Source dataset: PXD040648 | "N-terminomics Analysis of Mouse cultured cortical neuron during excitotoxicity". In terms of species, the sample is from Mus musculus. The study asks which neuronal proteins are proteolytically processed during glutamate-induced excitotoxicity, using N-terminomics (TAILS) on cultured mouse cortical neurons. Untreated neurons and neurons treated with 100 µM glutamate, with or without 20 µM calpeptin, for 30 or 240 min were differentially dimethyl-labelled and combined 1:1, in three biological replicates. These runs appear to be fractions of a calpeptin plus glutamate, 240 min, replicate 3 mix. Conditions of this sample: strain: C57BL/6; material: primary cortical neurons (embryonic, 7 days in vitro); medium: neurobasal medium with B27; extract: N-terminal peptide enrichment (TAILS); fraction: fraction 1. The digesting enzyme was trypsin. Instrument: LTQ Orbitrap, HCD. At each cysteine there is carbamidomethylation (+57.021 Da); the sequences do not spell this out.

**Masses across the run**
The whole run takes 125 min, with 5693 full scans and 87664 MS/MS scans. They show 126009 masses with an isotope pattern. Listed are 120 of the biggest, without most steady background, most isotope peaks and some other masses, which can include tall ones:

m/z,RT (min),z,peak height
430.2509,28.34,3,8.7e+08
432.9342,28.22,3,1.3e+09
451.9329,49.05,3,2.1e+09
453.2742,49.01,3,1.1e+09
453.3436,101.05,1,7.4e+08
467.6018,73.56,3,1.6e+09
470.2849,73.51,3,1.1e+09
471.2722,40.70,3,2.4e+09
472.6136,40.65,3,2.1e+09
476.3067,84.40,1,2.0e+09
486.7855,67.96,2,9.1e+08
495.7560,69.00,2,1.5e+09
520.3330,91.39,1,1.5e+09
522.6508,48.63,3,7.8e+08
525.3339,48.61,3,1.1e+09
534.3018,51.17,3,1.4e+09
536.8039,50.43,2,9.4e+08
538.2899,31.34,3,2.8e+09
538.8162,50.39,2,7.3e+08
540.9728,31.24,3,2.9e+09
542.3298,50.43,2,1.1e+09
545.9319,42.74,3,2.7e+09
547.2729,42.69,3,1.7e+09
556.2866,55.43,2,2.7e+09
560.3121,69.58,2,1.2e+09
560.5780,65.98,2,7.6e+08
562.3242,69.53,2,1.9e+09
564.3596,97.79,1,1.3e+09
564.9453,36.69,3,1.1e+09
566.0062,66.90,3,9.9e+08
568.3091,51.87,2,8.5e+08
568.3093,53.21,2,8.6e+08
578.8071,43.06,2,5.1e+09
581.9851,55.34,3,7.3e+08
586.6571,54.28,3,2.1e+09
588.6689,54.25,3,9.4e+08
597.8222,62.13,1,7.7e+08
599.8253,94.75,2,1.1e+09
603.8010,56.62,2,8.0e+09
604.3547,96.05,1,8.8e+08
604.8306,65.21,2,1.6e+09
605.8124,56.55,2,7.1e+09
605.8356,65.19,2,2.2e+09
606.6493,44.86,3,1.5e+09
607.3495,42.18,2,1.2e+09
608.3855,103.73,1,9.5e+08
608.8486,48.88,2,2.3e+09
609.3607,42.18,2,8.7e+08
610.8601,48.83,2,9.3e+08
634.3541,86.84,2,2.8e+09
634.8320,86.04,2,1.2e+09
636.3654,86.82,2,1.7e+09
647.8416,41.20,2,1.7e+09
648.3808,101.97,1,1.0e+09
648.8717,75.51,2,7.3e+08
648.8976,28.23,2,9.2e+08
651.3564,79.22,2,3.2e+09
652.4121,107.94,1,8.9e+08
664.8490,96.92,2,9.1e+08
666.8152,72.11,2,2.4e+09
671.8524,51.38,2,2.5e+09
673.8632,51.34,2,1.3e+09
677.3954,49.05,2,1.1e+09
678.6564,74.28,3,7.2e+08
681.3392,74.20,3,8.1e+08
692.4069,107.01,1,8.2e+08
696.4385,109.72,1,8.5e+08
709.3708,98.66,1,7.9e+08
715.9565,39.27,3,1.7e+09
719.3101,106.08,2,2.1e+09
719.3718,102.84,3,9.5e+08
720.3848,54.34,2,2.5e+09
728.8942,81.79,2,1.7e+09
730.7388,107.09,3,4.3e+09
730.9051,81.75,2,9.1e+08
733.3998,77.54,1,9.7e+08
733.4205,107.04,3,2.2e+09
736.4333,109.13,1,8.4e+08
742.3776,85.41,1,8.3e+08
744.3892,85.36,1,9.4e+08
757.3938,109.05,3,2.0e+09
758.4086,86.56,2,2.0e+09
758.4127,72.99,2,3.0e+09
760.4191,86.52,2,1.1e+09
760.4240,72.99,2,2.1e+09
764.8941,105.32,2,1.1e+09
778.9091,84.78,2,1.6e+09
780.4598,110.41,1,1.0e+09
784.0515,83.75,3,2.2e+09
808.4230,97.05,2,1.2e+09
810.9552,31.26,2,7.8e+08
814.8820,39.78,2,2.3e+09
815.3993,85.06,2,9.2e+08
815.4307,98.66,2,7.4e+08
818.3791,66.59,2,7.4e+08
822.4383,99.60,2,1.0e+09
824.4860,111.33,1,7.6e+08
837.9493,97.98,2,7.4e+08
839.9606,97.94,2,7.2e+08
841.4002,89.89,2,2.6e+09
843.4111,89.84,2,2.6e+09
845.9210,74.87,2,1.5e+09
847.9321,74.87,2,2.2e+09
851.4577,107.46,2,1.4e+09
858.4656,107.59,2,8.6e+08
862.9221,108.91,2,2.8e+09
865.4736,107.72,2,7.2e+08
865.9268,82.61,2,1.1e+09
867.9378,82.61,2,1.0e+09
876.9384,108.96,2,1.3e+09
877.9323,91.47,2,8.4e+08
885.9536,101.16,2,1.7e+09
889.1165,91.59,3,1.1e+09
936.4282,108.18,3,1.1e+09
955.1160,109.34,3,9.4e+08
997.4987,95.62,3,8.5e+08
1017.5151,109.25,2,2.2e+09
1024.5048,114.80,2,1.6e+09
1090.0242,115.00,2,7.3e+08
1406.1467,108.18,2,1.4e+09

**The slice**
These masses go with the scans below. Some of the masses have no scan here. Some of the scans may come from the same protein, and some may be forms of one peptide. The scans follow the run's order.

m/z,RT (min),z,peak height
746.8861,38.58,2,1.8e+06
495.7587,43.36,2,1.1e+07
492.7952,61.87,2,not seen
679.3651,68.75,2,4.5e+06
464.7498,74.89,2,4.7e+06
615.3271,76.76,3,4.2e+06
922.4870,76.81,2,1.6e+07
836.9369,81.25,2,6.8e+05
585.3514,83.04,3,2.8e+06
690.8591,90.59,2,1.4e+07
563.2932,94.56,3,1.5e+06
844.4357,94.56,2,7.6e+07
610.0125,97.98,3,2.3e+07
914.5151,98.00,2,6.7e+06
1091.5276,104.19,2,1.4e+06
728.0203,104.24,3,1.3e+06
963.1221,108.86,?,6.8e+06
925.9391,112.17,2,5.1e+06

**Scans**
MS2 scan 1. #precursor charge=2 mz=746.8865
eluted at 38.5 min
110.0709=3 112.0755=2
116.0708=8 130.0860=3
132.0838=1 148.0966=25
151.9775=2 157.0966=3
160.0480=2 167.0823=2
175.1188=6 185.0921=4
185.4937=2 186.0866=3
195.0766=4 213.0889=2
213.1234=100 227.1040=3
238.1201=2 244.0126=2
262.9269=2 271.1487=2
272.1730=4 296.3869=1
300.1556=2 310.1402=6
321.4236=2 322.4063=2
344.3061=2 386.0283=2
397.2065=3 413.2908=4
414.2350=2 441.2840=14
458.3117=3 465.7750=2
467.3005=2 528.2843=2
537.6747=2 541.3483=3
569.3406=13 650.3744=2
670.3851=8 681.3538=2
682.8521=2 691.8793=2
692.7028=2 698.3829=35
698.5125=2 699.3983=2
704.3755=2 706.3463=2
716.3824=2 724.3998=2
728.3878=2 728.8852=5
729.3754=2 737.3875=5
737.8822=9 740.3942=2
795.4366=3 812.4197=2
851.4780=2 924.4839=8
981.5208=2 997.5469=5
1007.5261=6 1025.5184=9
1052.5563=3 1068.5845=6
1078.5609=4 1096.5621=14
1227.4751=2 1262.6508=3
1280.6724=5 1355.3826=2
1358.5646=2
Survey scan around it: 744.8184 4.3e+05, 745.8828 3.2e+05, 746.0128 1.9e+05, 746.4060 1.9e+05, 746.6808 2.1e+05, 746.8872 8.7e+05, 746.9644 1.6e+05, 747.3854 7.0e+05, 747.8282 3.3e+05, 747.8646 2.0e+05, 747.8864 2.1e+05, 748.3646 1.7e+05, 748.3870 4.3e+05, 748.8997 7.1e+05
Top hit: GQVK[Dimethyl]QEPETAPSPP - fairly confident, 85%
Protein: Small ribosomal subunit protein mS23 (Mrps23, Q8VE22)
Identified fragments:
mz,ion
116.0708,y1
213.1234,y2
300.1556,y3
397.2065,y4
186.0866,b2
441.2840,b4
569.3406,b5
698.3829,b6
795.4366,b7
924.4839,b8
1025.5184,b9
1096.5621,b10
681.3538,b6-NH3
1078.5609,b10-H2O
541.3483,a5
670.3851,a6
737.8822,parent-H2O++
157.0966,int. PS-CO
167.0823,int. PS-H2O
185.0921,int. PS
227.1040,int. EP
414.2350,int. K[Dimethyl]QE

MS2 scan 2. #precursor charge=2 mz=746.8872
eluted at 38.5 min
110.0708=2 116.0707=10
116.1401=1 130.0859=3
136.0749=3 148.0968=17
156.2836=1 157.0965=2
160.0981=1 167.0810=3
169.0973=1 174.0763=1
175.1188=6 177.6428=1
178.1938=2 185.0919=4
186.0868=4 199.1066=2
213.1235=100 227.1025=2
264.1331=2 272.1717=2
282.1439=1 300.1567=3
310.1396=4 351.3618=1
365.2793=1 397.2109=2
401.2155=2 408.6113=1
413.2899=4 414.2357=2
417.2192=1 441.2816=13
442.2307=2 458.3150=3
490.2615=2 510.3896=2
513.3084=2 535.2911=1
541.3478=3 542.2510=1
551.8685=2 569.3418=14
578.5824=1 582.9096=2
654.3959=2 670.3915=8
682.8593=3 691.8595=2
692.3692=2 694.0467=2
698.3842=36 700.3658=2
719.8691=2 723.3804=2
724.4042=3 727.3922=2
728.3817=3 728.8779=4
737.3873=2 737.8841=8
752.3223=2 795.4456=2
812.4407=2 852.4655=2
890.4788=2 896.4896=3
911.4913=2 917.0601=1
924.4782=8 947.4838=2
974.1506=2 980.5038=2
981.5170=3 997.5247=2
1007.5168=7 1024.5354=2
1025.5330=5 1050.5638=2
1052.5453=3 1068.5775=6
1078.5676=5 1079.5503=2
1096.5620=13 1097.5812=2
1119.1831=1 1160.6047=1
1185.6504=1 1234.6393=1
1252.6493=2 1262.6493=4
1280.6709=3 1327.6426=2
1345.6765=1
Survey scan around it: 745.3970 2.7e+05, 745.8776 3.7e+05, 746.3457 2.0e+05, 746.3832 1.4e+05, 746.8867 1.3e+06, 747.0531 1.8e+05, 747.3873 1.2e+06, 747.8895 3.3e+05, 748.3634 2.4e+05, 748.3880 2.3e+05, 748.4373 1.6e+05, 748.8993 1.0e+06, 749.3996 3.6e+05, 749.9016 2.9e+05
The same precursor as scan 1 and at about the same time. Recurring here: scan 1's b7, b8, b9, b10, y1, y2, y3 and y4.
Top hit: GQVK[Dimethyl]QEPETAPSPP - fairly confident, 85%
Protein: Small ribosomal subunit protein mS23 (Mrps23, Q8VE22)
Identified fragments:
mz,ion
116.0707,y1
213.1235,y2
300.1567,y3
397.2109,y4
186.0868,b2
441.2816,b4
569.3418,b5
698.3842,b6
795.4456,b7
924.4782,b8
1025.5330,b9
1096.5620,b10
1280.6709,b12
282.1439,y3-H2O
1007.5168,b9-H2O
1078.5676,b10-H2O
1079.5503,b10-NH3
1262.6493,b12-H2O
413.2899,a4
541.3478,a5
670.3915,a6
896.4896,a8
1252.6493,a12
737.8841,parent-H2O++
157.0965,int. PS-CO
167.0810,int. PS-H2O
169.0973,int. AP
185.0919,int. PS
199.1066,int. EP-CO
227.1025,int. EP
414.2357,int. K[Dimethyl]QE

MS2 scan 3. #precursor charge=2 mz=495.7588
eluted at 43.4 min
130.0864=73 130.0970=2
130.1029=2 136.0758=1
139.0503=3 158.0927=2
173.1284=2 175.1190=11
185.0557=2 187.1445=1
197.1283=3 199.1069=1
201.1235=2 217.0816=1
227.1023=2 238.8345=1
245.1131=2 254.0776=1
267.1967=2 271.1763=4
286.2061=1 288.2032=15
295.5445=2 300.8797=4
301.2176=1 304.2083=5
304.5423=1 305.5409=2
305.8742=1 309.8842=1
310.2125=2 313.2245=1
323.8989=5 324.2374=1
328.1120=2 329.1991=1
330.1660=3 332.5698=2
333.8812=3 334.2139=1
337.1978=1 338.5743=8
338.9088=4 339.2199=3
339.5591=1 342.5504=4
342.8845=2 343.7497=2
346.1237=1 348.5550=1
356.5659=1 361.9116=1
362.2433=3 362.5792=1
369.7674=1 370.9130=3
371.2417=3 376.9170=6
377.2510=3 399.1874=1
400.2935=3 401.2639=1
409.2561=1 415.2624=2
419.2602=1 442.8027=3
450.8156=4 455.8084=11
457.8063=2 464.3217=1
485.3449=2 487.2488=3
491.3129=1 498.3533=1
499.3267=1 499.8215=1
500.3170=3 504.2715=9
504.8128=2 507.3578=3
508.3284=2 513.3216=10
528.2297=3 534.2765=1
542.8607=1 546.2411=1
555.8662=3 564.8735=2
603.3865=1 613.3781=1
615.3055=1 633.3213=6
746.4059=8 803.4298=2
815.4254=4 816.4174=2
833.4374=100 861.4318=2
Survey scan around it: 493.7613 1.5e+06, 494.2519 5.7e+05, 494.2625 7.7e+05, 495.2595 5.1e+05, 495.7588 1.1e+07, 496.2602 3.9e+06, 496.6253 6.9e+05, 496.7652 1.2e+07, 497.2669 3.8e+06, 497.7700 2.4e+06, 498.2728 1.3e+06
Top hit: [Dimethyl]-ESIESEIR - fairly confident, 90%
Protein: Transitional endoplasmic reticulum ATPase (Vcp, Q01853)
Identified fragments:
mz,ion
175.1190,y1
288.2032,y2
633.3213,y5
746.4059,y6
833.4374,y7
245.1131,b2
158.0927,y1-NH3
271.1763,y2-NH3
615.3055,y5-H2O
815.4254,y7-H2O
816.4174,y7-NH3
227.1023,b2-H2O
130.0864,a1
173.1284,int. SI-CO
201.1235,int. SI
217.0816,int. ES
328.1120,int. ESE-H2O
330.1660,int. SIE
346.1237,int. ESE

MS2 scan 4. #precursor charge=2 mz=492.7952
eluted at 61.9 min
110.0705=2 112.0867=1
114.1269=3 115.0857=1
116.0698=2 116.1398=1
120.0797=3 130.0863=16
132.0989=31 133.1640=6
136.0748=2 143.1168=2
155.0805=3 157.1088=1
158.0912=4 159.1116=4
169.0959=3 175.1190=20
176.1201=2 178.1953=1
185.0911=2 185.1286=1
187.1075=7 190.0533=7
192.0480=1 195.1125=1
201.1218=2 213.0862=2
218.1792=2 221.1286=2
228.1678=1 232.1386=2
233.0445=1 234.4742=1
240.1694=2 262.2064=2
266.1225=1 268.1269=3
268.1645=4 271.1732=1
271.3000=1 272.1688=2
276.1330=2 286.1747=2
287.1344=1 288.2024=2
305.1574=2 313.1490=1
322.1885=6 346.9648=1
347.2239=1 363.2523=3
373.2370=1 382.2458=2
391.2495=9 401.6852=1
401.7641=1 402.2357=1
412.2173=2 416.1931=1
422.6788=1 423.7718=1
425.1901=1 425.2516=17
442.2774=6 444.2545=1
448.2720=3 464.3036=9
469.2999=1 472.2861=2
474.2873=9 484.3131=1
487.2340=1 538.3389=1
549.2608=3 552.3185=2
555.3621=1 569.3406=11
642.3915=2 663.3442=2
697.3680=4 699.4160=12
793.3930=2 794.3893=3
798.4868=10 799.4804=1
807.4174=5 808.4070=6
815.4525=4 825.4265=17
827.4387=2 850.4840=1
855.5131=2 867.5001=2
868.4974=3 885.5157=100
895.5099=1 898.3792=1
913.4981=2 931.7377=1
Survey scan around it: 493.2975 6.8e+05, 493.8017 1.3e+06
Top hit: [Dimethyl]-ASVGSLPGLR - fairly confident, 90%
Protein: G-protein-signaling modulator 1 (Gpsm1, Q6IR34)
Identified fragments:
mz,ion
175.1190,y1
288.2024,y2
442.2774,y4
555.3621,y5
642.3915,y6
699.4160,y7
798.4868,y8
885.5157,y9
187.1075,b2
286.1747,b3
157.1088,y1-H2O
158.0912,y1-NH3
271.1732,y2-NH3
425.2516,y4-NH3
538.3389,y5-NH3
867.5001,y9-H2O
868.4974,y9-NH3
169.0959,b2-H2O
268.1645,b3-H2O
412.2173,b5-H2O
159.1116,a2
155.0805,int. PG
201.1218,int. SL
112.0867,imm R-NH3
176.1201,y1 iso1

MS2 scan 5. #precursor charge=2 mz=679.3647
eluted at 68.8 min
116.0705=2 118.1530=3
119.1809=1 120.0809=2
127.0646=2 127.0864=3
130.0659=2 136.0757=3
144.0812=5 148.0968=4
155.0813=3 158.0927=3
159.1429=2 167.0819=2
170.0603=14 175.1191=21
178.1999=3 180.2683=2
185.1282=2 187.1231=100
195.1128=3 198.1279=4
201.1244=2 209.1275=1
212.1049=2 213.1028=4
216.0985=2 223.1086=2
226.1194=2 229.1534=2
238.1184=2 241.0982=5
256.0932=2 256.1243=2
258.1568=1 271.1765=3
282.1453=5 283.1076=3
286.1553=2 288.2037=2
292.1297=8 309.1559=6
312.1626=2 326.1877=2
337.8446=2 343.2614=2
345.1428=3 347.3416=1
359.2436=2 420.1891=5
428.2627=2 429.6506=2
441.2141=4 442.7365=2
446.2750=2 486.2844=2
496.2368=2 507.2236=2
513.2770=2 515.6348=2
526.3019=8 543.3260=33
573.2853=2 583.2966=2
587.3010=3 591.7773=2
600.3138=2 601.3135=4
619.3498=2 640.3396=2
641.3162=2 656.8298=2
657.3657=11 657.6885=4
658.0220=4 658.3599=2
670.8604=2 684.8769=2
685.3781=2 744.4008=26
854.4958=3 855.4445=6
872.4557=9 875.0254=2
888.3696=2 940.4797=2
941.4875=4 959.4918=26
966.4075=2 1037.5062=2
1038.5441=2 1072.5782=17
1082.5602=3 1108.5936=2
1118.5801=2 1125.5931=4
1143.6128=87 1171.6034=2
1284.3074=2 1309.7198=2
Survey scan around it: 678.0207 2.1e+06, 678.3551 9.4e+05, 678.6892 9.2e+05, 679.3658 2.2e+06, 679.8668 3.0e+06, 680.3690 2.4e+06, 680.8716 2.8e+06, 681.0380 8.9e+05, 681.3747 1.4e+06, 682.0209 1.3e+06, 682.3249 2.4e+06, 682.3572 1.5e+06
Top hit: [Dimethyl]-WALSQSNPSALR - fairly confident, 90%
Protein: Transitional endoplasmic reticulum ATPase (Vcp, Q01853)
Identified fragments:
mz,ion
175.1191,y1
288.2037,y2
359.2436,y3
446.2750,y4
543.3260,y5
657.3657,y6
744.4008,y7
872.4557,y8
959.4918,y9
1072.5782,y10
1143.6128,y11
286.1553,b2
158.0927,y1-NH3
271.1765,y2-NH3
428.2627,y4-H2O
526.3019,y5-NH3
640.3396,y6-NH3
941.4875,y9-H2O
1125.5931,y11-H2O
187.1231,a1
185.1282,int. AL
201.1244,int. LS
212.1049,int. NP
216.0985,int. SQ

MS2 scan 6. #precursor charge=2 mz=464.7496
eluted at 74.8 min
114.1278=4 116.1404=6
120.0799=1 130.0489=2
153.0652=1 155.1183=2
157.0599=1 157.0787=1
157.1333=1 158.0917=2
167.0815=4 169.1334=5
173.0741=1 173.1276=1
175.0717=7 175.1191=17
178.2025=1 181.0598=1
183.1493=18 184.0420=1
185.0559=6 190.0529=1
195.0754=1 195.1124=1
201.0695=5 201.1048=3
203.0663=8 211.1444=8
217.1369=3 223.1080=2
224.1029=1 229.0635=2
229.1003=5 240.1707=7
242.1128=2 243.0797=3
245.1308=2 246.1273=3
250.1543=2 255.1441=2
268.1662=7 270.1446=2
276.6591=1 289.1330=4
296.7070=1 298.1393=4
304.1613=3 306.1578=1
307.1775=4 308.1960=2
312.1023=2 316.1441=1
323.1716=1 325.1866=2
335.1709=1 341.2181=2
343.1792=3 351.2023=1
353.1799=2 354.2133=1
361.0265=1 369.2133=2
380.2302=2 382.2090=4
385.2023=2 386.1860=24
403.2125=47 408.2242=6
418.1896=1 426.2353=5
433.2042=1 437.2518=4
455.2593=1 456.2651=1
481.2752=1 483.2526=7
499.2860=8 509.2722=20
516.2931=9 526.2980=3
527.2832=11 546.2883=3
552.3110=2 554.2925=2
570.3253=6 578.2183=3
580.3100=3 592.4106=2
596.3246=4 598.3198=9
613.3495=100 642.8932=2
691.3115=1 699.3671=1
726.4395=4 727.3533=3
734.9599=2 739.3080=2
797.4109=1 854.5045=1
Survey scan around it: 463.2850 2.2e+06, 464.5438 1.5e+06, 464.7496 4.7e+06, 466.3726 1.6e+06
Top hit: DSLPLPMR - confident, 99%
Protein: G-protein-signaling modulator 1 (Gpsm1, Q6IR34)
Identified fragments:
mz,ion
175.1191,y1
306.1578,y2
403.2125,y3
516.2931,y4
613.3495,y5
307.1775,y5++
726.4395,y6
203.0663,b2
316.1441,b3
158.0917,y1-NH3
289.1330,y2-NH3
385.2023,y3-H2O
386.1860,y3-NH3
596.3246,y5-NH3
185.0559,b2-H2O
298.1393,b3-H2O
175.0717,a2
183.1493,int. LP-CO
201.1048,int. PM-CO
211.1444,int. LP
229.1003,int. PM
308.1960,int. PLP

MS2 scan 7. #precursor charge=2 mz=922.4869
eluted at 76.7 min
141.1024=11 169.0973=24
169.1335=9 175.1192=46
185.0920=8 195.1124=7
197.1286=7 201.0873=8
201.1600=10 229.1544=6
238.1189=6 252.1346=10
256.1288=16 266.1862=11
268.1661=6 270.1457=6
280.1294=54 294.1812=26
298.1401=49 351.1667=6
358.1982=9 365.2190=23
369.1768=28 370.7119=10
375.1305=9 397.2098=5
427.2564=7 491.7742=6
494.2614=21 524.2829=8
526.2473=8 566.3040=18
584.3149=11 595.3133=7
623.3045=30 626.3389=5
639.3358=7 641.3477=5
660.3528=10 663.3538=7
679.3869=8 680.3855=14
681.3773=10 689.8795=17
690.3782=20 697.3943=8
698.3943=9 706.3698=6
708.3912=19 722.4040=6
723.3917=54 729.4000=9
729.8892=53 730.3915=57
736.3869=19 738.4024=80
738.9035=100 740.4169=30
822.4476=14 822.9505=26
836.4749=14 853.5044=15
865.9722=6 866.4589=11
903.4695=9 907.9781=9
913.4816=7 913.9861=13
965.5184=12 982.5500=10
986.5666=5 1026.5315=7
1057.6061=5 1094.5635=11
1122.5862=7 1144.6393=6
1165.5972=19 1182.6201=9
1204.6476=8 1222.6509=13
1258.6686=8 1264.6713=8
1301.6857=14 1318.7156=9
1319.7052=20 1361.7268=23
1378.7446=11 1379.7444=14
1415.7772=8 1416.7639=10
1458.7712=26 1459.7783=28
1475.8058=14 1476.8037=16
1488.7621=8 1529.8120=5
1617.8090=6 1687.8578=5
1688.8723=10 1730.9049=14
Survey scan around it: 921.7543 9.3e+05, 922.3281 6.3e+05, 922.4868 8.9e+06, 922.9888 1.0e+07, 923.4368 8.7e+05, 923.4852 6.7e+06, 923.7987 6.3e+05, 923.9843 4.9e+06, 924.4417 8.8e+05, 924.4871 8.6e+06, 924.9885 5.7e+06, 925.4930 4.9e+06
Top hit: [Acetyl]-ASPAPPVAEELPGPASRR - confident, 99%
Protein: G-protein-signaling modulator 1 (Gpsm1, Q6IR34)
Identified fragments:
mz,ion
175.1192,y1
740.4169,y7
853.5044,y8
982.5500,y9
491.7742,y9++
1182.6201,y11
641.3477,y12++
1378.7446,y13
689.8795,y13++
1475.8058,y14
738.4024,y14++
822.4476,y16++
1730.9049,y17
865.9722,y17++
201.0873,b2
298.1401,b3
369.1768,b4
626.3389,y6-NH3
722.4040,y7-H2O
723.3917,y7-NH3
836.4749,y8-NH3
965.5184,y9-NH3
1094.5635,y10-NH3
1165.5972,y11-NH3
1264.6713,y12-NH3
1361.7268,y13-NH3
1458.7712,y14-NH3
729.4000,y14-H2O++
729.8892,y14-NH3++
1529.8120,y15-NH3
280.1294,b3-H2O
351.1667,b4-H2O
270.1457,a3
913.4816,parent-H2O++
913.9861,parent-NH3++
141.1024,int. PA-CO
169.0973,int. PA
169.1335,int. PV-CO
185.0920,int. SP
195.1124,int. PP
197.1286,int. PV
238.1189,int. SPA-H2O
252.1346,int. PGP
256.1288,int. SPA
268.1661,int. PVA
294.1812,int. PPV
365.2190,int. APPV
397.2098,int. PVAE
494.2614,int. PPVAE
526.2473,int. PVAEE
566.3040,int. PGPASR
623.3045,int. PPVAEE
639.3358,int. PVAEEL
690.3782,y13++ iso1
730.3915,y14-NH3++ iso1
738.9035,y14++ iso1
822.9505,y16++ iso1
1379.7444,y13 iso1
1459.7783,y14-NH3 iso1
1476.8037,y14 iso1

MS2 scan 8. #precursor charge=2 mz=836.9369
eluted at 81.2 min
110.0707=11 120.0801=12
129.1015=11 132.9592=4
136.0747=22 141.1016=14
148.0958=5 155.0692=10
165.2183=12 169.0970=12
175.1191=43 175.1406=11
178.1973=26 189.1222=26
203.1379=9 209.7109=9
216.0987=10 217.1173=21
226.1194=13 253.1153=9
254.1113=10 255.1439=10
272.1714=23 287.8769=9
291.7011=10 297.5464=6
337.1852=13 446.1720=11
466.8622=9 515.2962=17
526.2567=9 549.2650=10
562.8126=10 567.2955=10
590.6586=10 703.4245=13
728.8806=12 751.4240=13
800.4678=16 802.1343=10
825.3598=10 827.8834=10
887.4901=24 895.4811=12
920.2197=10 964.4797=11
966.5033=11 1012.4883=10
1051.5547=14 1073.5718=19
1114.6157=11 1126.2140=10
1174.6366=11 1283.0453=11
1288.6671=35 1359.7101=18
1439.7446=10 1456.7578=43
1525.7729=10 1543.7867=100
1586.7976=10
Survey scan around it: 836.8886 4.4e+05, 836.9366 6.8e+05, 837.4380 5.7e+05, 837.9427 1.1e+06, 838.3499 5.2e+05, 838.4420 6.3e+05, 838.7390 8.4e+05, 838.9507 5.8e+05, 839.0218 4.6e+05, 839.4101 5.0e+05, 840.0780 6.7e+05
Top hit: [Dimethyl]-TSPAGGTWSSVVSGVPR - fairly confident, 90%
Protein: Ataxin-2 (Atxn2, O70305)
Identified fragments:
mz,ion
175.1191,y1
272.1714,y2
515.2962,y5
800.4678,y8
887.4901,y9
1073.5718,y10
1174.6366,y11
1288.6671,y13
1359.7101,y14
1456.7578,y15
728.8806,y15++
1543.7867,y16
217.1173,b2
255.1439,y2-NH3
1439.7446,y15-NH3
1525.7729,y16-H2O
189.1222,a2
141.1016,int. PA-CO
169.0970,int. PA
216.0987,int. GGT
226.1194,int. PAG

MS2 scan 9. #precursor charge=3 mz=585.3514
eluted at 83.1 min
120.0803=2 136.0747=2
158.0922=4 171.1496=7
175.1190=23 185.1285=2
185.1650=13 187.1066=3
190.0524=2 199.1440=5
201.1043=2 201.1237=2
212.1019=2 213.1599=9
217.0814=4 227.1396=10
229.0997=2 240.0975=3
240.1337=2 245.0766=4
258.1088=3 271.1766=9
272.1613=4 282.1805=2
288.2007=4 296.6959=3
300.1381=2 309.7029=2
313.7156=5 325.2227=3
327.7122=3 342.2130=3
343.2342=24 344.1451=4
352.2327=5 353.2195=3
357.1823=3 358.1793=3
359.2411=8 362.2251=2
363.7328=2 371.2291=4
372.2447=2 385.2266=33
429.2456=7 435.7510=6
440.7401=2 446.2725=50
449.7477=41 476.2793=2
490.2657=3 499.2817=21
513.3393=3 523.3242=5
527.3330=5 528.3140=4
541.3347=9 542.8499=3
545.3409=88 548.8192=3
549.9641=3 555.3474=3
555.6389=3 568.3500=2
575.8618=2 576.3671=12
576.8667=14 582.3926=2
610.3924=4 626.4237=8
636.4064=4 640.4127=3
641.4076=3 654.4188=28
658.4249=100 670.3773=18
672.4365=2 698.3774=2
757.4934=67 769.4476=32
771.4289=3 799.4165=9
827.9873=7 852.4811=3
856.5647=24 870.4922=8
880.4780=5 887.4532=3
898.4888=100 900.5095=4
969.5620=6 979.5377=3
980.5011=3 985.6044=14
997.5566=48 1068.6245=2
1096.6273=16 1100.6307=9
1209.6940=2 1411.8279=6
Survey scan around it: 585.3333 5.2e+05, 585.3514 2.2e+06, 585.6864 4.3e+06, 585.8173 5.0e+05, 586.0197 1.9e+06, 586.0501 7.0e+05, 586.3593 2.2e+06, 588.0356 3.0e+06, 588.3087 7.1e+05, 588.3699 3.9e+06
Top hit: VYQEKIHVVLEKLR - confident, 98%
Protein: E3 ubiquitin-protein ligase TRIM21 (Trim21, Q62191)
Identified fragments:
mz,ion
175.1190,y1
288.2007,y2
545.3409,y4
658.4249,y5
757.4934,y6
856.5647,y7
827.9873,y13++
898.4888,b7
449.7477,b7++
997.5566,b8
499.2817,b8++
1096.6273,b9
548.8192,b9++
1209.6940,b10
158.0922,y1-NH3
271.1766,y2-NH3
527.3330,y4-H2O
528.3140,y4-NH3
640.4127,y5-H2O
641.4076,y5-NH3
880.4780,b7-H2O
440.7401,b7-H2O++
979.5377,b8-H2O
980.5011,b8-NH3
490.2657,b8-H2O++
1068.6245,a9
171.1496,int. VV-CO
185.1650,int. VL-CO
199.1440,int. VV
213.1599,int. VL
240.0975,int. QE-H2O
258.1088,int. QE
353.2195,int. EKI-H2O
371.2291,int. EKI
136.0747,imm Y

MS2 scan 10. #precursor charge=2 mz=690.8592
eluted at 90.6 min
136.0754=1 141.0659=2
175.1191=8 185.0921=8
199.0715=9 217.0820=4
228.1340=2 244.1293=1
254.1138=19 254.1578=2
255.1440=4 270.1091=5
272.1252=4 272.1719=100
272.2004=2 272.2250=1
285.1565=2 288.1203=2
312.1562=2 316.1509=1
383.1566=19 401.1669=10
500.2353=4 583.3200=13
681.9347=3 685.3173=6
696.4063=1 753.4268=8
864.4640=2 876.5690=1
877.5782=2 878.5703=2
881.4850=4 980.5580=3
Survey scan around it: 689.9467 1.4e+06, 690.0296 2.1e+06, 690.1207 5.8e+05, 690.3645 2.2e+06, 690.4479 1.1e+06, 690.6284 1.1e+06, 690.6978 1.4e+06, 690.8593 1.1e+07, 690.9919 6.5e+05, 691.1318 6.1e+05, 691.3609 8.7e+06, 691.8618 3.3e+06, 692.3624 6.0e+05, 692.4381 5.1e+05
Top hit: [Acetyl]-AASEVQGLPVDPR - confident, 99%
Protein: Zinc finger protein 277 (Znf277, E9Q6D6)
Identified fragments:
mz,ion
175.1191,y1
272.1719,y2
583.3200,y5
696.4063,y6
753.4268,y7
881.4850,y8
980.5580,y9
185.0921,b2
272.1252,b3
401.1669,b4
500.2353,b5
685.3173,b7
255.1440,y2-NH3
864.4640,y8-NH3
254.1138,b3-H2O
383.1566,b4-H2O
244.1293,a3
199.0715,int. SE-H2O
217.0820,int. SE
228.1340,int. VQ
270.1091,int. ASE-H2O
285.1565,int. VQG
288.1203,int. ASE
312.1562,int. PVD
316.1509,int. SEV

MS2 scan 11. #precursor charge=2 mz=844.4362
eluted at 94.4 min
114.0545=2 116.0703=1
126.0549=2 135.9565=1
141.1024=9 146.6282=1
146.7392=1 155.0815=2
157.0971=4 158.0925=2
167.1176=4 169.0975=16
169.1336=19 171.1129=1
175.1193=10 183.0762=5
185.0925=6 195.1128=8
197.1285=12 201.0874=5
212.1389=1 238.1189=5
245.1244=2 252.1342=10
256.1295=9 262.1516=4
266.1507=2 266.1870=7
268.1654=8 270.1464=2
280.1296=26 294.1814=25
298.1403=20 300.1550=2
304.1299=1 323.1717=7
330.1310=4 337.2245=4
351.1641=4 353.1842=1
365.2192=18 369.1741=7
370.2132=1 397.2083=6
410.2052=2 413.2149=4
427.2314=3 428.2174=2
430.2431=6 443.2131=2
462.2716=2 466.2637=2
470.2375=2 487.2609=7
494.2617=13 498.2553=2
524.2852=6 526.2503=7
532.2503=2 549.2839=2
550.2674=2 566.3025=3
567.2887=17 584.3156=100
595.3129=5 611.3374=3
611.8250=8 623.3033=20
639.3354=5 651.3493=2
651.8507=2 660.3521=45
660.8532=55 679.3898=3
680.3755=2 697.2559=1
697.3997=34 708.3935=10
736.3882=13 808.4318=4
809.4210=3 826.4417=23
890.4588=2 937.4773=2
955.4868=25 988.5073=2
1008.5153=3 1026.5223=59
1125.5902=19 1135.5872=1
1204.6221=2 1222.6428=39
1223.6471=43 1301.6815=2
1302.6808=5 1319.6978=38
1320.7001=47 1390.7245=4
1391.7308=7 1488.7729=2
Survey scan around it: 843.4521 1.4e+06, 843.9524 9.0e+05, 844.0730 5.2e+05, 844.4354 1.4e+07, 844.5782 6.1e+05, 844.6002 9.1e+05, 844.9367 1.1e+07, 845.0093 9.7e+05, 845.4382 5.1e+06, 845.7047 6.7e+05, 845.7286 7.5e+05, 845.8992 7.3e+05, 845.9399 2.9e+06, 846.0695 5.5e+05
Compared with scan 7, the neutral mass is about 156.10 Da lighter. The peaks in common include scan 7's b2, b3, b4 and y1. Moved by the same mass: that scan's y7 to 584.3156 (y6 here), y8 to 697.3997 (y7 here), y9 to 826.4417 (y8 here), y11 to 1026.5223 (y10 here), y13 to 1222.6428 (y12 here).
Top hit: [Acetyl]-ASPAPPVAEELPGPASR - confident, 99%
Protein: G-protein-signaling modulator 1 (Gpsm1, Q6IR34)
Identified fragments:
mz,ion
175.1193,y1
262.1516,y2
430.2431,y4
487.2609,y5
584.3156,y6
697.3997,y7
826.4417,y8
955.4868,y9
1026.5223,y10
1125.5902,y11
1222.6428,y12
611.8250,y12++
1319.6978,y13
660.3521,y13++
1390.7245,y14
114.0545,b1
201.0874,b2
298.1403,b3
369.1741,b4
158.0925,y1-NH3
245.1244,y2-NH3
413.2149,y4-NH3
470.2375,y5-NH3
566.3025,y6-H2O
567.2887,y6-NH3
679.3898,y7-H2O
680.3755,y7-NH3
808.4318,y8-H2O
809.4210,y8-NH3
937.4773,y9-H2O
1008.5153,y10-H2O
1204.6221,y12-H2O
1301.6815,y13-H2O
1302.6808,y13-NH3
651.3493,y13-H2O++
183.0762,b2-H2O
280.1296,b3-H2O
351.1641,b4-H2O
270.1464,a3
141.1024,int. PA-CO
155.0815,int. PG
157.0971,int. SP-CO
167.1176,int. PP-CO
169.0975,int. PA
169.1336,int. PV-CO
171.1129,int. VA
185.0925,int. SP
195.1128,int. PP
197.1285,int. PV
238.1189,int. SPA-H2O
252.1342,int. PGP
256.1295,int. SPA
266.1507,int. PAP
268.1654,int. PVA
294.1814,int. PPV
300.1550,int. VAE
323.1717,int. PGPA
330.1310,int. AEE
353.1842,int. SPAP
365.2192,int. APPV
397.2083,int. PVAE
410.2052,int. PGPAS
443.2131,int. AEEL
462.2716,int. PAPPV
494.2617,int. PPVAE
526.2503,int. PVAEE
623.3033,int. PPVAEE
639.3354,int. PVAEEL
651.8507,y13-H2O++ iso1
660.8532,y13++ iso1
1223.6471,y12 iso1
1320.7001,y13 iso1

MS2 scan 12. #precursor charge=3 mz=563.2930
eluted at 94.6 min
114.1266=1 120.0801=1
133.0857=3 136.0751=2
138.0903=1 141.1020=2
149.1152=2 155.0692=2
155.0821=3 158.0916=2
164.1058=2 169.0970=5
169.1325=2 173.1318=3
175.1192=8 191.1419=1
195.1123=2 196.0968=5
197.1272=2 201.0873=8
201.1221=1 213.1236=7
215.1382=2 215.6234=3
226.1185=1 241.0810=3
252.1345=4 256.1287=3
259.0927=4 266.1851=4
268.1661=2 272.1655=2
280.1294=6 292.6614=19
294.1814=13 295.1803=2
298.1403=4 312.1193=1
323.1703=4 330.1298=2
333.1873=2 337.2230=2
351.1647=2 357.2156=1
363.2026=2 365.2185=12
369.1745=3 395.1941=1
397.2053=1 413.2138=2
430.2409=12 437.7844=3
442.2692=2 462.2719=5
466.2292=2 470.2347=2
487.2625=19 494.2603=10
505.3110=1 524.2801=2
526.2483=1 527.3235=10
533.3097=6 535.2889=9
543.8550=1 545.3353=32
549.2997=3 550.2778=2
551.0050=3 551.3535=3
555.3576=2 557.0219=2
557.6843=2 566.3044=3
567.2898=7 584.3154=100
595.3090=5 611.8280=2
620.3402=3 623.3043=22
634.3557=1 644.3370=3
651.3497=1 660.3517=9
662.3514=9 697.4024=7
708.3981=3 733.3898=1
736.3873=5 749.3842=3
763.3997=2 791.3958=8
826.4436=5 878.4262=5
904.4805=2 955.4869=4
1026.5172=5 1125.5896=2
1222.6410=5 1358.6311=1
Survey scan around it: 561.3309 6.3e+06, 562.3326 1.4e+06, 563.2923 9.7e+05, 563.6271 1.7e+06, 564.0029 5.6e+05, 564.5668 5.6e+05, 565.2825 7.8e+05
The same neutral mass as scan 11, at another charge and at about the same time. Recurring here: scan 11's y7, y8, y9, y10, y11, y12, y12++ and y13++.
Top hit: [Acetyl]-ASPAPPVAEELPGPASR - confident, 99%
Protein: G-protein-signaling modulator 1 (Gpsm1, Q6IR34)
Identified fragments:
mz,ion
175.1192,y1
333.1873,y3
430.2409,y4
215.6234,y4++
487.2625,y5
584.3154,y6
292.6614,y6++
697.4024,y7
826.4436,y8
955.4869,y9
1026.5172,y10
1125.5896,y11
1222.6410,y12
611.8280,y12++
660.3517,y13++
201.0873,b2
298.1403,b3
369.1745,b4
466.2292,b5
662.3514,b7
733.3898,b8
158.0916,y1-NH3
413.2138,y4-NH3
470.2347,y5-NH3
566.3044,y6-H2O
567.2898,y6-NH3
651.3497,y13-H2O++
280.1294,b3-H2O
351.1647,b4-H2O
644.3370,b7-H2O
634.3557,a7
141.1020,int. PA-CO
155.0821,int. PG
169.0970,int. PA
169.1325,int. PV-CO
195.1123,int. PP
197.1272,int. PV
226.1185,int. GPA
241.0810,int. EE-H2O
252.1345,int. PGP
256.1287,int. SPA
259.0927,int. EE
268.1661,int. PVA
294.1814,int. PPV
312.1193,int. AEE-H2O
323.1703,int. PGPA
330.1298,int. AEE
363.2026,int. PAPP
365.2185,int. APPV
397.2053,int. PVAE
462.2719,int. PAPPV
494.2603,int. PPVAE
526.2483,int. PVAEE
533.3097,int. PAPPVA
623.3043,int. PPVAEE

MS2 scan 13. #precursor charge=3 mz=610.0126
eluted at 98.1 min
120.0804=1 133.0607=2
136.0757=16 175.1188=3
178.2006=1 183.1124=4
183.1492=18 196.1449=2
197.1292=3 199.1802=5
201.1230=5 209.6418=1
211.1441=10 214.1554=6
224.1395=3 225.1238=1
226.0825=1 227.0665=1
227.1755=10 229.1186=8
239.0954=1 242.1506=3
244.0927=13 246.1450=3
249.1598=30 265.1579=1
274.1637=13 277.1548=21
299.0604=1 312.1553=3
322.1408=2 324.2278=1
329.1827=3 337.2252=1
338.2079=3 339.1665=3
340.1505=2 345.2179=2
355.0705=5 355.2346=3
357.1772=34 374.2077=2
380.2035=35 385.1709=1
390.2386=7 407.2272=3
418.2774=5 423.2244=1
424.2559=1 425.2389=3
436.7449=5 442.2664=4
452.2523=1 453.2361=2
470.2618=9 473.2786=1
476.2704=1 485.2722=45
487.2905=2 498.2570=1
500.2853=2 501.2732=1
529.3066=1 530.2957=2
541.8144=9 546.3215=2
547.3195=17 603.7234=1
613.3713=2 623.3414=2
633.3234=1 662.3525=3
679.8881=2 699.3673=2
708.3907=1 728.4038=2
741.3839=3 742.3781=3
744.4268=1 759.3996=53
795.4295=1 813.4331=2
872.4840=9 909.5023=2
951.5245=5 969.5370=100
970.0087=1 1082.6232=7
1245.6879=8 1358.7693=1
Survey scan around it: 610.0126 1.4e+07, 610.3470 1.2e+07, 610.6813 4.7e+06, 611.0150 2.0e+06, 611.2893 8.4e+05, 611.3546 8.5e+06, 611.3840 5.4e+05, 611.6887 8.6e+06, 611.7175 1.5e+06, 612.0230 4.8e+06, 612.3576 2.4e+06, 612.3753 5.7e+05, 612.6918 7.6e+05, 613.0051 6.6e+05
Top hit: LDQLIYIPLPDEK[Dimethyl]SR - fairly confident, 90%
Protein: Transitional endoplasmic reticulum ATPase (Vcp, Q01853)
Identified fragments:
mz,ion
175.1188,y1
418.2774,y3
209.6418,y3++
547.3195,y4
274.1637,y4++
662.3525,y5
759.3996,y6
380.2035,y6++
872.4840,y7
436.7449,y7++
969.5370,y8
485.2722,y8++
1082.6232,y9
541.8144,y9++
1245.6879,y10
623.3414,y10++
1358.7693,y11
679.8881,y11++
229.1186,b2
357.1772,b3
470.2618,b4
529.3066,y4-H2O
530.2957,y4-NH3
265.1579,y4-H2O++
741.3839,y6-H2O
742.3781,y6-NH3
951.5245,y8-H2O
476.2704,y8-H2O++
339.1665,b3-H2O
340.1505,b3-NH3
452.2523,b4-H2O
453.2361,b4-NH3
728.4038,b6-H2O
201.1230,a2
329.1827,a3
442.2664,a4
183.1492,int. IP-CO
199.1802,int. LI-CO
211.1441,int. IP
214.1554,int. QL-CO
227.1755,int. LI
242.1506,int. QL
244.0927,int. DQ
249.1598,int. IY-CO
277.1548,int. IY
324.2278,int. IPL
355.2346,int. QLI
374.2077,int. YIP
390.2386,int. LIY
423.2244,int. PLPD
487.2905,int. IYIP
498.2570,int. PDEK[Dimethyl]
708.3907,int. PLPDEK[Dimethyl]
136.0757,imm Y

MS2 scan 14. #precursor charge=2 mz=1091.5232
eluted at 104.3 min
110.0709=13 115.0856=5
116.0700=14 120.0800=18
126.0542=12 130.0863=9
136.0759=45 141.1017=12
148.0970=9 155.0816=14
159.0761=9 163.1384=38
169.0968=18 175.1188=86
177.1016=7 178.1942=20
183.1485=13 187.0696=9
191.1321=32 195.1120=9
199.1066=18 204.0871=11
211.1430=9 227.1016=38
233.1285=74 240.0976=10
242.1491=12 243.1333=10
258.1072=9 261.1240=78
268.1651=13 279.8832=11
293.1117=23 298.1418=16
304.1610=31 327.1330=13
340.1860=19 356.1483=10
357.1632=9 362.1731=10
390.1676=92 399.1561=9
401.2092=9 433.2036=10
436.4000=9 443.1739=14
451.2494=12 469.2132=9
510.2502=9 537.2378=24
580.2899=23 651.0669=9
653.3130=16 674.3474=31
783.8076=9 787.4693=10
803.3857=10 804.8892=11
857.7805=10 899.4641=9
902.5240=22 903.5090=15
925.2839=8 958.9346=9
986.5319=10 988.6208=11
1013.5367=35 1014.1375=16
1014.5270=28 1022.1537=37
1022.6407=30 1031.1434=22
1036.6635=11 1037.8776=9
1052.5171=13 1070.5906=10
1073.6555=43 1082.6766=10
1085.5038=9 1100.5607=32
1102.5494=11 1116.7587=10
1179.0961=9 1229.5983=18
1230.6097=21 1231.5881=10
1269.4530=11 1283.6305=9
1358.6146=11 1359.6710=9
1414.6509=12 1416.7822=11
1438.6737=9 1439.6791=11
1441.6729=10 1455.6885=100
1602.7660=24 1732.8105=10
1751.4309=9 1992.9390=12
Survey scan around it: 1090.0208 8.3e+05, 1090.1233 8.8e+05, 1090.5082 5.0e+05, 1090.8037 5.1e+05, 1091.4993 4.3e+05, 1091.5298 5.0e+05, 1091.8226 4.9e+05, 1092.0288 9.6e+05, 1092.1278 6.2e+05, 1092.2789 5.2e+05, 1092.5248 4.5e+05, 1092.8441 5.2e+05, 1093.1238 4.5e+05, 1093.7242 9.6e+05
Top hit: [Dimethyl:2H(4)]-SAPYEFPEESPIEQLEER - fairly confident, 90%
Protein: AMP deaminase 2 (Ampd2, Q9DBT5)
Identified fragments:
mz,ion
175.1188,y1
304.1610,y2
433.2036,y3
674.3474,y5
803.3857,y6
1013.5367,y8
1100.5607,y9
1229.5983,y10
1455.6885,y12
1602.7660,y13
191.1321,b2
451.2494,b4
580.2899,b5
1438.6737,y12-NH3
1732.8105,b15-NH3
163.1384,a2
340.1860,int. PIE
390.1676,int. PYE
443.1739,int. PEES
537.2378,int. PYEF
653.3130,int. PEESPI
120.0800,imm F
136.0759,imm Y
1230.6097,y10 iso1
1439.6791,y12-NH3 iso1

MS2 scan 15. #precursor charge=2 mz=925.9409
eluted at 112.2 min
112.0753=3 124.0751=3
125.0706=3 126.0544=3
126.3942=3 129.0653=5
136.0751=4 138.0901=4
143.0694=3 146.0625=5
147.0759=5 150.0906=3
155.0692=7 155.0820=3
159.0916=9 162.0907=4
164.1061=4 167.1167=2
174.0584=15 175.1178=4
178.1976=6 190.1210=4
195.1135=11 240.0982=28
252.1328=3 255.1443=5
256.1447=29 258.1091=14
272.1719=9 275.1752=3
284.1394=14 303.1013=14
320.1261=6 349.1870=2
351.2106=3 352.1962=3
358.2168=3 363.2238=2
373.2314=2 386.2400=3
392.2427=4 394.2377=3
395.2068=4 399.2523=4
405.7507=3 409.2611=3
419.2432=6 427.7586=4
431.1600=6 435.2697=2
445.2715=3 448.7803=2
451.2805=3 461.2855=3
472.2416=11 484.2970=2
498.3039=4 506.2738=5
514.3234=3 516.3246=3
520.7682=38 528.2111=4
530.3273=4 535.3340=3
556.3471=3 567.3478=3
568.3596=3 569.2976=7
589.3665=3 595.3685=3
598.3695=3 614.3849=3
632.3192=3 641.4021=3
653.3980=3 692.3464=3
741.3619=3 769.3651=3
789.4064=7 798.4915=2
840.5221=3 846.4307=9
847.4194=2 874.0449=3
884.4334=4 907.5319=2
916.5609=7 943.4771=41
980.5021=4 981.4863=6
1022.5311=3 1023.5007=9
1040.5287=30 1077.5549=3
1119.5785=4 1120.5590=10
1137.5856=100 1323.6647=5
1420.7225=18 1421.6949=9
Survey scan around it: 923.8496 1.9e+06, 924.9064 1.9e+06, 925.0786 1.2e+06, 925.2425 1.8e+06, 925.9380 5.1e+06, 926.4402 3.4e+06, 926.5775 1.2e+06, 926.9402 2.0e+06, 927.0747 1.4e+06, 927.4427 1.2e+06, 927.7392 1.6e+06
Top hit: [Acetyl]-MEQPWPPPGPWSFPR - confident, 99%
Protein: Hsp90 co-chaperone Cdc37-like 1 (Cdc37l1, Q9CZP7)
Identified fragments:
mz,ion
175.1178,y1
272.1719,y2
419.2432,y3
506.2738,y4
692.3464,y5
789.4064,y6
846.4307,y7
943.4771,y8
472.2416,y8++
1040.5287,y9
520.7682,y9++
1137.5856,y10
569.2976,y10++
1323.6647,y11
1420.7225,y12
174.0584,b1
303.1013,b2
431.1600,b3
528.2111,b4
255.1443,y2-NH3
1022.5311,y9-H2O
1023.5007,y9-NH3
1119.5785,y10-H2O
1120.5590,y10-NH3
146.0625,a1
155.0820,int. PG
167.1167,int. PP-CO
195.1135,int. PP
240.0982,int. EQ-H2O
252.1328,int. PPG
256.1447,int. PW-CO
258.1091,int. EQ
284.1394,int. PW
349.1870,int. PPPG
632.3192,int. PWPPPG
159.0916,imm W

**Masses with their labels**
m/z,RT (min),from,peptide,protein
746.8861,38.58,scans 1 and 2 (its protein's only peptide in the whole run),GQVK[Dimethyl]QEPETAPSPP,Mrps23 (rests on one peptide)
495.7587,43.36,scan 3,[Dimethyl]-ESIESEIR,Vcp
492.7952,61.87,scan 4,[Dimethyl]-ASVGSLPGLR,Gpsm1
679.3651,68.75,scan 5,[Dimethyl]-WALSQSNPSALR,Vcp
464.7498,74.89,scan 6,DSLPLPMR,Gpsm1
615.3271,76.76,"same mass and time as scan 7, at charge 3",[Acetyl]-ASPAPPVAEELPGPASRR,Gpsm1
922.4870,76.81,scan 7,[Acetyl]-ASPAPPVAEELPGPASRR,Gpsm1
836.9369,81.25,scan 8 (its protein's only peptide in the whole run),[Dimethyl]-TSPAGGTWSSVVSGVPR,Atxn2 (rests on one peptide)
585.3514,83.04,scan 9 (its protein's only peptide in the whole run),VYQEKIHVVLEKLR,Trim21 (rests on one peptide)
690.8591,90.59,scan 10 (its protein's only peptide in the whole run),[Acetyl]-AASEVQGLPVDPR,Znf277 (rests on one peptide)
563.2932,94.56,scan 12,[Acetyl]-ASPAPPVAEELPGPASR,Gpsm1
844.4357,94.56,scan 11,[Acetyl]-ASPAPPVAEELPGPASR,Gpsm1
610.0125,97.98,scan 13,LDQLIYIPLPDEK[Dimethyl]SR,Vcp
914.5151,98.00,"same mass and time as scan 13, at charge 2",LDQLIYIPLPDEK[Dimethyl]SR,Vcp
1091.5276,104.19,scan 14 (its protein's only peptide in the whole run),[Dimethyl:2H(4)]-SAPYEFPEESPIEQLEER,Ampd2 (rests on one peptide)
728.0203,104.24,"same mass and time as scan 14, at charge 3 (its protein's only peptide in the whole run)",[Dimethyl:2H(4)]-SAPYEFPEESPIEQLEER,Ampd2 (rests on one peptide)
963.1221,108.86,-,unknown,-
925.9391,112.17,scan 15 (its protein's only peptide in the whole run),[Acetyl]-MEQPWPPPGPWSFPR,Cdc37l1 (rests on one peptide)

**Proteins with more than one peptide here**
- Scans 3, 5 and 13: 3 peptides of Transitional endoplasmic reticulum ATPase (Vcp, Q01853). These scans cover residues 454-465, 639-653 and 701-708 of its 806 residues.
- Scans 4, 6, 7, 11 and 12: 4 peptides of G-protein-signaling modulator 1 (Gpsm1, Q6IR34). These scans cover residues 2-19, 441-448 and 566-575 of its 673 residues.